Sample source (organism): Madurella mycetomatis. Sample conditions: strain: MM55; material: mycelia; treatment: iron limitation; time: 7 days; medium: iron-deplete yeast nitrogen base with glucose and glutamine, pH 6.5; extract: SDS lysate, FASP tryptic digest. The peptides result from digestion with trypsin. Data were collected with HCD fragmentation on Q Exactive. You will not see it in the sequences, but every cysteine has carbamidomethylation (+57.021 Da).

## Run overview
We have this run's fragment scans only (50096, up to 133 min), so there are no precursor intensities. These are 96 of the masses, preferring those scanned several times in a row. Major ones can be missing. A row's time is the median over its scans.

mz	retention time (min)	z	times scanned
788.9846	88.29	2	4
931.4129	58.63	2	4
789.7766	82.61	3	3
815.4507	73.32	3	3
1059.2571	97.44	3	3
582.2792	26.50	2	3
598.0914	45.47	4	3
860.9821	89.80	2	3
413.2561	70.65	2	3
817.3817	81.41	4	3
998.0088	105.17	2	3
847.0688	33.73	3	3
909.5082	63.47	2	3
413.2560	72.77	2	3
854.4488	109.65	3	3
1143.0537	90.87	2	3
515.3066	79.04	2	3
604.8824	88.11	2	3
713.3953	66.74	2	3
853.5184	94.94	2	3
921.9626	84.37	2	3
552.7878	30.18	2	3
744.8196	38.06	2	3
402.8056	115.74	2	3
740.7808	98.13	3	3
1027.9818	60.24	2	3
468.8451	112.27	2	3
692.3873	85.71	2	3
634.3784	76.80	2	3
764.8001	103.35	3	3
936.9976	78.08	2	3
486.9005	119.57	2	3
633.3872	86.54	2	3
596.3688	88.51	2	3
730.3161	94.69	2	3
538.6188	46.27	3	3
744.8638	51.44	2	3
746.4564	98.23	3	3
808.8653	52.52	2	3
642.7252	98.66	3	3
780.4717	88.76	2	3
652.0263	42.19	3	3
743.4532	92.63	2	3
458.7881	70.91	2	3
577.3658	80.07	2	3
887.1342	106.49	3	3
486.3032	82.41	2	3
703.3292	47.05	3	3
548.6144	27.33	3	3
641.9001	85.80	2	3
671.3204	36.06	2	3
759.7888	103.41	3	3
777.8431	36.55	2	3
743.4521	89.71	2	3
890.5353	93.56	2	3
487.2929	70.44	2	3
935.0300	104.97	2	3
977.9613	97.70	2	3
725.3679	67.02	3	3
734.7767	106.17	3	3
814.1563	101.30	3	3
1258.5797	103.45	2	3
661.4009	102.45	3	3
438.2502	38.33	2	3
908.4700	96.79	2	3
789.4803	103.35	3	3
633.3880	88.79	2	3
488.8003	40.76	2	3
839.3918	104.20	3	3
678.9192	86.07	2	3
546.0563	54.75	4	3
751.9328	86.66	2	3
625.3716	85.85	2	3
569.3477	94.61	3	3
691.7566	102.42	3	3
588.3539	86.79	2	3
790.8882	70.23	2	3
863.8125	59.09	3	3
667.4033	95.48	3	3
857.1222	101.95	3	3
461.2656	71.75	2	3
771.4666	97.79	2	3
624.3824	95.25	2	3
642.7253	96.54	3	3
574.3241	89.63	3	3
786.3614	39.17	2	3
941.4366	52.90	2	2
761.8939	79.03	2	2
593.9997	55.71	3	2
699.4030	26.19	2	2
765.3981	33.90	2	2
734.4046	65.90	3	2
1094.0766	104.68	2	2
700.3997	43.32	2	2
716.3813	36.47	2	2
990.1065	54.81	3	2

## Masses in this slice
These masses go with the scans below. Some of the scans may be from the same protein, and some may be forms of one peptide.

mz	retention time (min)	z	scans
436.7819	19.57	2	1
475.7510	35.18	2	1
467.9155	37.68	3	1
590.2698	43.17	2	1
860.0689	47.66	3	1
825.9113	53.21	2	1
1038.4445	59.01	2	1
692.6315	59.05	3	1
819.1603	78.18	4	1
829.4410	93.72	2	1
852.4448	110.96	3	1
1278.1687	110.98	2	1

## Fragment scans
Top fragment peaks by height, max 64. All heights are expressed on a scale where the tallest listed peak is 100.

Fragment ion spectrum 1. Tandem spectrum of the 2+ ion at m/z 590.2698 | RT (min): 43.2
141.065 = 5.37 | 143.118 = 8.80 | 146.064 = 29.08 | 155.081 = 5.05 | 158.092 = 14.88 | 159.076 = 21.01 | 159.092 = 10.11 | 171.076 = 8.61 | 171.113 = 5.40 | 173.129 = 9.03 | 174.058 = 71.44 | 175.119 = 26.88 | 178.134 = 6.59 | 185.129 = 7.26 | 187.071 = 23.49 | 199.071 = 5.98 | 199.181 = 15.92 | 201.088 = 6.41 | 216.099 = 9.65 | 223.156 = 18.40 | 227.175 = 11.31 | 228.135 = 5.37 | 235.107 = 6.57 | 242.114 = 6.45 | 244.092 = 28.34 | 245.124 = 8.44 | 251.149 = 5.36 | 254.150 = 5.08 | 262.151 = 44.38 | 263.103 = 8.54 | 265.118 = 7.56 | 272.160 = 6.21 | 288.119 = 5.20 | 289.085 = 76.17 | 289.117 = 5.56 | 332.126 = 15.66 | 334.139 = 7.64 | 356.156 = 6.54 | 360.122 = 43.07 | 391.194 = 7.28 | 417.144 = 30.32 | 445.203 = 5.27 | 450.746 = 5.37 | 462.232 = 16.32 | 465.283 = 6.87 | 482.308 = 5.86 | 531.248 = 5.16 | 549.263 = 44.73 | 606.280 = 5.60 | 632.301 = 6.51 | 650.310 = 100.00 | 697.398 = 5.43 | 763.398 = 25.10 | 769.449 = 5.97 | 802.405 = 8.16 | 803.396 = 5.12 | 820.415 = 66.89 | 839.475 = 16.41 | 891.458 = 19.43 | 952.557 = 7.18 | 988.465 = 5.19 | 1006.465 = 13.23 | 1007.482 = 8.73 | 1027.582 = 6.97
Best candidate: (+42.01)-MDAGLTSAESR
Est. probability: 0.99
Alternatives: none
From: Mitochondrial import inner membrane translocase subunit (MMYC01_204303, A0A175W5J2)
Identified fragments:
141.07: int SA-H2O
143.12: int GL-CO
146.06: a_1
158.09: y_1-NH3
159.08: int SA
171.11: int GL
174.06: b_1
175.12: y_1
187.07: int DA
201.09: int AE
244.09: int DAG
245.12: y_2-NH3
254.15: int GLT-H2O
262.15: y_2
272.16: int GLT
288.12: int SAE
289.09: b_2
332.13: a_3
360.12: b_3
391.19: y_3
417.14: b_4
445.20: y_4-NH3
462.23: y_4
531.25: y_5-H2O
549.26: y_5
632.30: y_6-H2O
650.31: y_6
763.40: y_7
802.41: y_8-H2O
803.40: y_8-NH3
820.42: y_8
891.46: y_9
988.47: y_10-H2O

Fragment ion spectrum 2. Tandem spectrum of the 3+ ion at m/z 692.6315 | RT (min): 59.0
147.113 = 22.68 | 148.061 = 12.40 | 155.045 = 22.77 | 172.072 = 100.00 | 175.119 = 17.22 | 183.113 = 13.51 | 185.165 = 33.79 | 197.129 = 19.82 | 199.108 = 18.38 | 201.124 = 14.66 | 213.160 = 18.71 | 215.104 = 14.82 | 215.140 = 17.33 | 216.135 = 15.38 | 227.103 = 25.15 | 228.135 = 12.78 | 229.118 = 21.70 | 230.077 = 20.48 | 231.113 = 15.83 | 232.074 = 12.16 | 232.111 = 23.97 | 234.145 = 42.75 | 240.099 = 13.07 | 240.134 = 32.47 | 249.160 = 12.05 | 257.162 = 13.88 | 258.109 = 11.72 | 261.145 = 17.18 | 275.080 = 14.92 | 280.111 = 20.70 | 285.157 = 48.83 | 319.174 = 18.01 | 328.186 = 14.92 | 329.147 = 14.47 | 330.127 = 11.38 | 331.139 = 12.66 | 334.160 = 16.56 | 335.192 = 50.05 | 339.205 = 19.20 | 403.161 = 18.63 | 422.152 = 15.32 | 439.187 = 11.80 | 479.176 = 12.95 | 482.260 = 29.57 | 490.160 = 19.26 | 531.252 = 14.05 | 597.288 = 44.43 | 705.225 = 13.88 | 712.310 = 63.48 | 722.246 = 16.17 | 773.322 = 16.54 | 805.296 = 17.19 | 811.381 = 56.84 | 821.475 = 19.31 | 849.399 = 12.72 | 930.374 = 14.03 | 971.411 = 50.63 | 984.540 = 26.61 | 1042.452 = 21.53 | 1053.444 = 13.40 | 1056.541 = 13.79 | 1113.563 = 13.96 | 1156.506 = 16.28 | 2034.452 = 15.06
Best candidate: GNIVDNCFNACVDDFTSK
Est. probability: 0.99
Alternatives: none
From: Mitochondrial import inner membrane translocase subunit (MMYC01_204303, A0A175W5J2)
Identified fragments:
147.11: y_1
155.05: b_2-NH3
172.07: b_2
185.17: int IV-CO
213.16: int IV
215.10: int VD
216.14: y_2-H2O
228.14: int NI
230.08: int DN
232.07: int AC
234.15: y_2
257.16: a_3
275.08: int NC
285.16: b_3
328.19: int IVD
329.15: int VDN
330.13: int VDD
335.19: y_3
422.15: int NCF
479.18: int DDFT
482.26: y_4
490.16: int CVDD
597.29: y_5
712.31: y_6
773.32: b_7
811.38: y_7
971.41: y_8
1042.45: y_9
1156.51: y_10

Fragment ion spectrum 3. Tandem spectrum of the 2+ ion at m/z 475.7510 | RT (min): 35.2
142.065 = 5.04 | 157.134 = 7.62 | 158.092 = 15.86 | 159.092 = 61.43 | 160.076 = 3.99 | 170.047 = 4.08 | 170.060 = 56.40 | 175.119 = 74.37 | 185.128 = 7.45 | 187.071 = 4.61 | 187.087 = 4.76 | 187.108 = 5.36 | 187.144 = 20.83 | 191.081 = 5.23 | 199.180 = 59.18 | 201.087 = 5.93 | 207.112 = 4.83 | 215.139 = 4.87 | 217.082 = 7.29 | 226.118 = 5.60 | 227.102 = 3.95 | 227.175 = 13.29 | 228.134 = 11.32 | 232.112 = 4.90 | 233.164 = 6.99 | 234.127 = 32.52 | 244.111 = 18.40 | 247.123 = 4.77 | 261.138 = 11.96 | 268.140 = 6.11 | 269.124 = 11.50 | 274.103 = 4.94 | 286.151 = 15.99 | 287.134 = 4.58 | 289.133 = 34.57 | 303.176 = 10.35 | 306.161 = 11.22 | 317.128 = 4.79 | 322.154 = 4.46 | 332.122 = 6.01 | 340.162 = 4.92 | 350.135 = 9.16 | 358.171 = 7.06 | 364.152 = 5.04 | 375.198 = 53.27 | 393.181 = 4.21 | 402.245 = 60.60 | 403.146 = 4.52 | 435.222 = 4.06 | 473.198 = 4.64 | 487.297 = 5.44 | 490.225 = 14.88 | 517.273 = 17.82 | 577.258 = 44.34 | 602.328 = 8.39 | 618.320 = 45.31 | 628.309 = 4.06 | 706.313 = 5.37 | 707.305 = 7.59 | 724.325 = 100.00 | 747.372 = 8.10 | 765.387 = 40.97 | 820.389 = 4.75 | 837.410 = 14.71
Best candidate: LLFSDAER
Est. probability: 0.99
Alternatives: none
From: Eukaryotic translation initiation factor 3 subunit F (MMYC01_203231, A0A175W6Z7)
Identified fragments:
158.09: y_1-NH3
175.12: y_1
187.07: int DA
199.18: a_2
201.09: int AE
227.18: b_2
274.10: int SDA
286.15: y_2-H2O
287.13: y_2-NH3
289.13: y_5++
332.12: int FSD-H2O
350.14: int FSD
358.17: y_3-NH3
375.20: y_3
403.15: int SDAE
473.20: y_4-NH3
490.23: y_4
577.26: y_5
706.31: y_6-H2O
707.31: y_6-NH3
724.33: y_6
820.39: y_7-NH3
837.41: y_7

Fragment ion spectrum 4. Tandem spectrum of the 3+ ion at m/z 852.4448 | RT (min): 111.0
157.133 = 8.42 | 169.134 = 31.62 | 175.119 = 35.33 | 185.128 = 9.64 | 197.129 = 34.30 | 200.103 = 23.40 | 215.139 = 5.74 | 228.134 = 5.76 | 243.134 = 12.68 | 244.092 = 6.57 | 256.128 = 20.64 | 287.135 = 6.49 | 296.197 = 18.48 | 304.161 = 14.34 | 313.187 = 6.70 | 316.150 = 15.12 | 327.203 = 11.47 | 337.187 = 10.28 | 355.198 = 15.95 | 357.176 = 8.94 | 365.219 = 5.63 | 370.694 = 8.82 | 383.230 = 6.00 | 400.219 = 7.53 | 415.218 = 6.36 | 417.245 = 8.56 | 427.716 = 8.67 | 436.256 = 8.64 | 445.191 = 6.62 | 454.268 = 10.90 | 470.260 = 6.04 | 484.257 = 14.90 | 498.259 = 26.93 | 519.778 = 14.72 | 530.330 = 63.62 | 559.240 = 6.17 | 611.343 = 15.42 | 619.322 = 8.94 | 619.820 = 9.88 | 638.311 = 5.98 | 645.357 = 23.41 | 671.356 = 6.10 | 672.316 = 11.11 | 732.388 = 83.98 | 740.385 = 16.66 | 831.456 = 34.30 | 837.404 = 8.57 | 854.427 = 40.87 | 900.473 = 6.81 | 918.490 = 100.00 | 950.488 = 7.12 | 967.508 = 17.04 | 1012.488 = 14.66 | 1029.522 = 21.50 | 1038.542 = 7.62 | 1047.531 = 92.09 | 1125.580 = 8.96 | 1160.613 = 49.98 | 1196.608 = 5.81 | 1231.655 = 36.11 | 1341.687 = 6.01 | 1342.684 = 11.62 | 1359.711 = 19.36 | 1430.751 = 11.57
Best candidate: SAPVVSDIENLAQALESVSDLLER
Est. probability: 0.99
Alternatives: none
From: Eukaryotic translation initiation factor 3 subunit F (MMYC01_203231, A0A175W6Z7)
Identified fragments:
157.13: int LA-CO
169.13: int PV-CO
175.12: y_1
185.13: int LA
197.13: int PV
200.10: int AQ
215.14: int IE-CO
228.13: a_3
243.13: int IE
244.09: int EN
256.13: b_3
287.14: y_2-NH3
296.20: int PVV
304.16: y_2
313.19: int LAQ
316.15: int SDI
327.20: a_4
337.19: b_4-H2O
355.20: b_4
357.18: int IEN
383.23: int PVVS
400.22: y_3-NH3
415.22: int VSDI
417.25: y_3
436.26: b_5-H2O
445.19: int SDIE
454.27: b_5
470.26: int IENL
498.26: int PVVSD
530.33: y_4
611.34: int PVVSDI
638.31: b_7-H2O
645.36: y_5
671.36: y_12-H2O++
732.39: y_6
831.46: y_7
900.47: y_8-H2O
918.49: y_8
1012.49: b_10
1029.52: y_9-H2O
1047.53: y_9
1125.58: b_11
1160.61: y_10
1196.61: b_12
1231.66: y_11
1341.69: y_12-H2O
1342.68: y_12-NH3
1359.71: y_12
1430.75: y_13

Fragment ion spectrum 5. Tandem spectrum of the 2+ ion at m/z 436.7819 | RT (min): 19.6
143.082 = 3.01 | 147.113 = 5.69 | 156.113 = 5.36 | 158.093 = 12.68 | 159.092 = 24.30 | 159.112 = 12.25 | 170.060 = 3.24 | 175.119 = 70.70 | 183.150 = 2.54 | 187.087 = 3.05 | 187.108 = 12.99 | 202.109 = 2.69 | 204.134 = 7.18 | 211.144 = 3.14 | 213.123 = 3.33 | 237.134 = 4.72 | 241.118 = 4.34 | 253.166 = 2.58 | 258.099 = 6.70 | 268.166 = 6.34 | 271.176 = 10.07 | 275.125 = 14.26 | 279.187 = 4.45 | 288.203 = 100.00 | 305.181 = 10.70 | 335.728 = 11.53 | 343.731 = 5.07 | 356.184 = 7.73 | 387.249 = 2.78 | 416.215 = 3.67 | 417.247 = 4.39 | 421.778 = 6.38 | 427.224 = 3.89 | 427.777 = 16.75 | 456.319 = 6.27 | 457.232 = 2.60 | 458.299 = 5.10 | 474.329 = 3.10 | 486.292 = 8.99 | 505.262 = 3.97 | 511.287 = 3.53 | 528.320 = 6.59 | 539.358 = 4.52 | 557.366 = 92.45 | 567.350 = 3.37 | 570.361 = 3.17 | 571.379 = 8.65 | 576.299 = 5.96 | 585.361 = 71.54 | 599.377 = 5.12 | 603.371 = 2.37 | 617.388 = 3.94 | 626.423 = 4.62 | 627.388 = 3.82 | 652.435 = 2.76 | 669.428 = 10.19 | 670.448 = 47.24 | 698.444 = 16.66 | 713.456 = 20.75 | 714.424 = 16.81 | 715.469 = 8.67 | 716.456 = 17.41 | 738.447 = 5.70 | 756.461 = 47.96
Best candidate: no reliable match

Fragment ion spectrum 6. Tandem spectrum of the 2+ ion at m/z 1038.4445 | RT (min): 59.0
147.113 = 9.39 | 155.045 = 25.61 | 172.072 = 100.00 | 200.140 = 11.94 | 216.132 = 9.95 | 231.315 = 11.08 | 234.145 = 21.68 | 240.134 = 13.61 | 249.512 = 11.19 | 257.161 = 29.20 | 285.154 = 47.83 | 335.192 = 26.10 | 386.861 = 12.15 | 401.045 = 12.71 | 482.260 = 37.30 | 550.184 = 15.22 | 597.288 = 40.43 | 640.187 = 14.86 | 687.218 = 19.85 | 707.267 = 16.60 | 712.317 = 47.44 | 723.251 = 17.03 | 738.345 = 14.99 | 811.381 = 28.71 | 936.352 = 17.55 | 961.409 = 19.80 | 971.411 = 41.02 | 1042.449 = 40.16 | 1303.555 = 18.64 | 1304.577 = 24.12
Same neutral mass as scan 2, at another charge and at about the same time. Shared peaks include that scan's y_2, y_3, y_4, y_5, y_6, y_7, y_8 and y_9.
Best candidate: GNIVDNCFNACVDDFTSK
Est. probability: 0.99
Alternatives: none
From: Mitochondrial import inner membrane translocase subunit (MMYC01_204303, A0A175W5J2)
Identified fragments:
147.11: y_1
155.05: b_2-NH3
172.07: b_2
216.13: y_2-H2O
234.15: y_2
257.16: a_3
285.15: b_3
335.19: y_3
482.26: y_4
597.29: y_5
712.32: y_6
811.38: y_7
971.41: y_8
1042.45: y_9
1303.56: y_11

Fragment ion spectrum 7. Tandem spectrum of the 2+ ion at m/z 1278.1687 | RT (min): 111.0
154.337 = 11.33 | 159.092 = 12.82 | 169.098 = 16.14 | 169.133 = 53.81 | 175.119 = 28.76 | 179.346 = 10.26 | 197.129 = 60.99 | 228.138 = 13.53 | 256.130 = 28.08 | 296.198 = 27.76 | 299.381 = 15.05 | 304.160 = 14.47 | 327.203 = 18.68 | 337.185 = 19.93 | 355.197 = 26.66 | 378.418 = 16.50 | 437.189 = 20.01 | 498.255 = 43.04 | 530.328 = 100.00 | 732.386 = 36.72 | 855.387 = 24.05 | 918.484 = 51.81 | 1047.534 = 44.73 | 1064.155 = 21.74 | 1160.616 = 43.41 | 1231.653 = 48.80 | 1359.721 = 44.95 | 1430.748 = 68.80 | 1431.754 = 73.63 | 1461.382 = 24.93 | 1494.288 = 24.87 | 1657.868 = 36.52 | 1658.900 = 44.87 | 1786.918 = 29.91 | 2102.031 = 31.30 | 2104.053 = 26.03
Same neutral mass as scan 4, in a different charge state and at about the same time. Recurring here: that scan's y_4, y_6, y_8, y_9, y_10, y_11, y_12 and y_13.
Best candidate: SAPVVSDIENLAQALESVSDLLER
Est. probability: 0.99
Alternatives: none
From: Eukaryotic translation initiation factor 3 subunit F (MMYC01_203231, A0A175W6Z7)
Identified fragments:
169.10: int AP
169.13: int PV-CO
175.12: y_1
197.13: int PV
228.14: a_3
256.13: b_3
296.20: int PVV
304.16: y_2
327.20: a_4
337.19: b_4-H2O
355.20: b_4
498.26: int PVVSD
530.33: y_4
732.39: y_6
918.48: y_8
1047.53: y_9
1160.62: y_10
1231.65: y_11
1359.72: y_12
1430.75: y_13
1431.75: y_13 M+1
1657.87: y_15
1786.92: y_16
2102.03: y_19

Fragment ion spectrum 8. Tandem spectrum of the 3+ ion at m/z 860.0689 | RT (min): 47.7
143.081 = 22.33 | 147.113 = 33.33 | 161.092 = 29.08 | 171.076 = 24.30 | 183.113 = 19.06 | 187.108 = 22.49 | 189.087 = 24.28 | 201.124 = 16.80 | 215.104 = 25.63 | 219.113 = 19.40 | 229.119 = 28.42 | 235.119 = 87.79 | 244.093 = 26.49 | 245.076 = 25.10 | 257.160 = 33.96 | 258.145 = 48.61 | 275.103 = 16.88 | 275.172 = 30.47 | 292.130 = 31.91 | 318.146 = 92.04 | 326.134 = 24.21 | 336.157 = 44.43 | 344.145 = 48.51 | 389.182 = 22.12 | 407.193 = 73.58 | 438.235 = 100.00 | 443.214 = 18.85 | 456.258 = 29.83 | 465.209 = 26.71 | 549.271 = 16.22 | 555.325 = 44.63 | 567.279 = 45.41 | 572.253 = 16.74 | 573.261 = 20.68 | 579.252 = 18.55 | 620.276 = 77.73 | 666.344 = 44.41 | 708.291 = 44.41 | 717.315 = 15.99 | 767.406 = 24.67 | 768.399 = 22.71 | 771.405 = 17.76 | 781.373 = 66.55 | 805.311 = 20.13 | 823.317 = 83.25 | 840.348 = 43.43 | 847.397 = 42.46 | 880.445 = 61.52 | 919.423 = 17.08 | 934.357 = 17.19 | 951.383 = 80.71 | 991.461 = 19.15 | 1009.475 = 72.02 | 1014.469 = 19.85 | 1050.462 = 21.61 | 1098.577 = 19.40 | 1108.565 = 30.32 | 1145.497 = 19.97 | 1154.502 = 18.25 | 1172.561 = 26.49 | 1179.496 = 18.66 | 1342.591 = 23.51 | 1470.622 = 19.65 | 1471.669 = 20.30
Best candidate: STFAIPHTENEDQVEVDVEYQK
Est. probability: 0.99
Alternatives: none
From: Eukaryotic translation initiation factor 3 subunit F (MMYC01_203231, A0A175W6Z7)
Identified fragments:
147.11: y_1
161.09: a_2
171.08: b_2-H2O
187.11: int VD-CO
189.09: b_2
201.12: int VE-CO
215.10: int VD
219.11: int FA
229.12: int VE
235.12: int PH
244.09: int EN
245.08: int ED
257.16: y_2-H2O
258.15: y_2-NH3
275.17: y_2
292.13: int YQ
318.15: b_3-H2O
326.13: int EVD-H2O
336.16: b_3
344.15: int EVD
389.18: b_4-H2O
407.19: b_4
438.24: y_3
443.21: int VEVD
465.21: int PHTE
549.27: y_4-H2O
567.28: y_4
579.25: int PHTEN
666.34: y_5
708.29: int PHTENE
781.37: y_6
880.45: y_7
991.46: y_8-H2O
1009.48: y_8
1108.57: y_9
1342.59: b_12

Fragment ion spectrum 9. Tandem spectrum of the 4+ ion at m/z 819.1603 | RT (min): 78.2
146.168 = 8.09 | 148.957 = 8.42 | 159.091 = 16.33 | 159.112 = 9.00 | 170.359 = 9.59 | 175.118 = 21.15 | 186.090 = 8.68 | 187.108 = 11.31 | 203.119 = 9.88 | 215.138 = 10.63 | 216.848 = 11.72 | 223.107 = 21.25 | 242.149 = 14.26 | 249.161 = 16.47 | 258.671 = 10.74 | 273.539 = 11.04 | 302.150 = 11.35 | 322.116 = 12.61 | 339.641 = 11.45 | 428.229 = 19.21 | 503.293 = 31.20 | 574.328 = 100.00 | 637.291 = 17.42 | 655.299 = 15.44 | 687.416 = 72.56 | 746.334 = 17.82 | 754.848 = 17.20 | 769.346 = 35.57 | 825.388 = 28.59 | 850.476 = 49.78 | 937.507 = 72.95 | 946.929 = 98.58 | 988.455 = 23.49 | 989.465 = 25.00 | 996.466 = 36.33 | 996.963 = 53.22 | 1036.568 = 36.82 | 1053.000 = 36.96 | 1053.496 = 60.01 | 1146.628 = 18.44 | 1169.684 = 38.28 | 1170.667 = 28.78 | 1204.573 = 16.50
Best candidate: VSNTQIEHDFNNHIQDVLMVSYLANTIR at M+2
Est. probability: 0.90
Alternatives: none
From: Eukaryotic translation initiation factor 3 subunit F (MMYC01_203231, A0A175W6Z7)
Identified fragments:
159.11: a_2
175.12: y_1
187.11: b_2
215.14: int TI
242.15: int QI
503.29: y_4
574.33: y_5
687.42: y_6
825.39: b_14++
850.48: y_7
937.51: y_8
946.93: b_16++
996.47: b_17++
996.96: b_17++ M+1
1036.57: y_9
1053.00: b_18++
1053.50: b_18++ M+1

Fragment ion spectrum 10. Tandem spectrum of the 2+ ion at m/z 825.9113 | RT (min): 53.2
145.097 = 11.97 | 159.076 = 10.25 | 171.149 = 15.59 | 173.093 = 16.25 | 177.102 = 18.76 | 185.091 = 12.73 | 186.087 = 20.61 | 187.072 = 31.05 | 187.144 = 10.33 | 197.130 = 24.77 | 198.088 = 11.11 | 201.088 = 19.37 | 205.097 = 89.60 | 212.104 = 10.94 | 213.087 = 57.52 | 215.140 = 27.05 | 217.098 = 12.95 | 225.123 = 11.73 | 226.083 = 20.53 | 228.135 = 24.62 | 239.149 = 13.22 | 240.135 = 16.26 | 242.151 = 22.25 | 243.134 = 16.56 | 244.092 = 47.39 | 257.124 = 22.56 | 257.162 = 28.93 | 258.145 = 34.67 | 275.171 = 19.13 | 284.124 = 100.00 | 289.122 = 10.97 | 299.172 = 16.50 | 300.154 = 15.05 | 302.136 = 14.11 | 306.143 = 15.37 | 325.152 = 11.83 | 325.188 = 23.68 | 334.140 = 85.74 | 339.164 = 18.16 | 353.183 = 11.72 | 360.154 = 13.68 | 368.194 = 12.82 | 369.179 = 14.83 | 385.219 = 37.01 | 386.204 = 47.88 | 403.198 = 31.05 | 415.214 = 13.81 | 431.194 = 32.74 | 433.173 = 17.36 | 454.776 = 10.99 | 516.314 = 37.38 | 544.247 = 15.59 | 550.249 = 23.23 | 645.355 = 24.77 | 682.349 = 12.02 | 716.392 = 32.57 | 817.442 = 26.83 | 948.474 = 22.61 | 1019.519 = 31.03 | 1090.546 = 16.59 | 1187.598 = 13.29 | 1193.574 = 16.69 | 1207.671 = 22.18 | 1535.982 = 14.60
Best candidate: FGELNAAMTAELQQK
Est. probability: 0.99
Alternatives: none
From: Mitochondrial import inner membrane translocase subunit (MMYC01_204303, A0A175W5J2)
Identified fragments:
177.10: a_2
205.10: b_2
257.12: int NAA
257.16: y_2-H2O
258.15: y_2-NH3
275.17: y_2
284.12: int TAE-H2O
299.17: int LNA
300.15: int GEL
302.14: int TAE
306.14: a_3
334.14: b_3
385.22: y_3-H2O
386.20: y_3-NH3
433.17: int MTAE
516.31: y_4
645.36: y_5
716.39: y_6
817.44: y_7
948.47: y_8
1019.52: y_9
1090.55: y_10

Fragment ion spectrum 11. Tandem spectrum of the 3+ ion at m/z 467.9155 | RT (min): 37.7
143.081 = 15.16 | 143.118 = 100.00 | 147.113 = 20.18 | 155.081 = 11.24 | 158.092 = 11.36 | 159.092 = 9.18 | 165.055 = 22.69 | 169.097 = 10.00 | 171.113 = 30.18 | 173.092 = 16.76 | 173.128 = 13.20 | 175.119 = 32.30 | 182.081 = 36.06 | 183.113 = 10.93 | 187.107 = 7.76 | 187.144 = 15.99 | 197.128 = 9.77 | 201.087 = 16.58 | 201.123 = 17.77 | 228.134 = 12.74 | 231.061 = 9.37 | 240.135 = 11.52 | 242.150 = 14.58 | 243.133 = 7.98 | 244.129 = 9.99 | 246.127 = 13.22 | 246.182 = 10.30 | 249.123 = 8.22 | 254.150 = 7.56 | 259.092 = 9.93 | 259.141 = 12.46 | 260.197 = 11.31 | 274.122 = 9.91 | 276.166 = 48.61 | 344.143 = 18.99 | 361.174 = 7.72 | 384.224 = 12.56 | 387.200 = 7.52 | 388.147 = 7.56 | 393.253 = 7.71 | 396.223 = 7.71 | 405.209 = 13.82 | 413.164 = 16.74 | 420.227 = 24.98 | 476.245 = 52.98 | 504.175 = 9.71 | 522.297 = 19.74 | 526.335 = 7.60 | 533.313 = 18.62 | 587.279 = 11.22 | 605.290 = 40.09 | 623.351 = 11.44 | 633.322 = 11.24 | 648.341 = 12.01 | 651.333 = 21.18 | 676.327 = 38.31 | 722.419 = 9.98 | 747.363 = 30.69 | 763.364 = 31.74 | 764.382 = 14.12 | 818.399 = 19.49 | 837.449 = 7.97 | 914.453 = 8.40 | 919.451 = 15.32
Best candidate: AALGAVTAAAEAETR
Est. probability: 0.99
Alternatives: none
From: Eukaryotic translation initiation factor 3 subunit F (MMYC01_203231, A0A175W6Z7)
Identified fragments:
143.08: b_2
158.09: y_1-NH3
175.12: y_1
228.13: int GAV
242.15: int ALG
244.13: int TAA
259.14: y_2-NH3
276.17: y_2
384.22: b_5
387.20: y_3-H2O
405.21: y_3
476.25: y_4
587.28: y_5-H2O
605.29: y_5
676.33: y_6
747.36: y_7
818.40: y_8
919.45: y_9

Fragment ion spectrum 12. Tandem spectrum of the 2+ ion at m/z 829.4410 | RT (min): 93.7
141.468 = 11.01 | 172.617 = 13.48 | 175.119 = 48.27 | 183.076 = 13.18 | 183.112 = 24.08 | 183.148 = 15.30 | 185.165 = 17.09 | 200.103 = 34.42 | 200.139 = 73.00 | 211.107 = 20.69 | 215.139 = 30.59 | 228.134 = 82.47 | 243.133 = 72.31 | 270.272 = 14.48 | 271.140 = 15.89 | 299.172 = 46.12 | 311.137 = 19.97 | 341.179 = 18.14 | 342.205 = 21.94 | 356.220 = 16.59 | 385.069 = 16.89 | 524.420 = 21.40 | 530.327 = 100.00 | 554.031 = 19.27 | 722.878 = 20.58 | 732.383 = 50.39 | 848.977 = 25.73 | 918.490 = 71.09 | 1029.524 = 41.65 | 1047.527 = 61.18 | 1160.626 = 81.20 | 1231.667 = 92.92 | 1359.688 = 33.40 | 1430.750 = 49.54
Relative to scan 4, the neutral mass is about 897.45 Da lighter. Recurring here: scan 4's y_4, y_6, y_8, y_9, y_10, y_11, y_12 and y_13. Moved by the same mass: that scan's b_11 to 228.13 (b_2 here).
Best candidate: NLAQALESVSDLLER
Est. probability: 0.99
Alternatives: none
From: Eukaryotic translation initiation factor 3 subunit F (MMYC01_203231, A0A175W6Z7)
Identified fragments:
175.12: y_1
200.10: int AQ
200.14: a_2
211.11: b_2-NH3
215.14: int LE-CO
228.13: b_2
243.13: int LE
271.14: int AQA
299.17: b_3
342.21: int DLL
356.22: int LLE
530.33: y_4
732.38: y_6
918.49: y_8
1029.52: y_9-H2O
1047.53: y_9
1160.63: y_10
1231.67: y_11
1359.69: y_12
1430.75: y_13

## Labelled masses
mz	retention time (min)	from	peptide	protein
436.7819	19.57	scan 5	no label	-
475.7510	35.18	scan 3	LLFSDAER	Eukaryotic translation initiation factor 3 subunit F (A0A175W6Z7)
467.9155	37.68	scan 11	AALGAVTAAAEAETR	Eukaryotic translation initiation factor 3 subunit F (A0A175W6Z7)
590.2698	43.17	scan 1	(+42.01)-MDAGLTSAESR	Mitochondrial import inner membrane translocase subunit (A0A175W5J2)
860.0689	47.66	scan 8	STFAIPHTENEDQVEVDVEYQK	Eukaryotic translation initiation factor 3 subunit F (A0A175W6Z7)
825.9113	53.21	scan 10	FGELNAAMTAELQQK	Mitochondrial import inner membrane translocase subunit (A0A175W5J2)
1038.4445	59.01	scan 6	GNIVDNCFNACVDDFTSK	Mitochondrial import inner membrane translocase subunit (A0A175W5J2)
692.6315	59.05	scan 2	GNIVDNCFNACVDDFTSK	Mitochondrial import inner membrane translocase subunit (A0A175W5J2)
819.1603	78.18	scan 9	VSNTQIEHDFNNHIQDVLMVSYLANTIR at M+2	Eukaryotic translation initiation factor 3 subunit F (A0A175W6Z7)
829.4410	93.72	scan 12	NLAQALESVSDLLER	Eukaryotic translation initiation factor 3 subunit F (A0A175W6Z7)
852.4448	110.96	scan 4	SAPVVSDIENLAQALESVSDLLER	Eukaryotic translation initiation factor 3 subunit F (A0A175W6Z7)
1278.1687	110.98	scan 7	SAPVVSDIENLAQALESVSDLLER	Eukaryotic translation initiation factor 3 subunit F (A0A175W6Z7)

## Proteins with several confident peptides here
- Scans 1, 2, 6 and 10: 3 peptides of Mitochondrial import inner membrane translocase subunit (MMYC01_204303, A0A175W5J2). These scans cover residues 1-11, 30-47 and 75-89 of its 90 residues.
- Scans 3, 4, 7, 8, 9, 11 and 12: 6 peptides of Eukaryotic translation initiation factor 3 subunit F (MMYC01_203231, A0A175W6Z7). These scans cover residues 77-98, 189-235 and 268-295 of its 366 residues.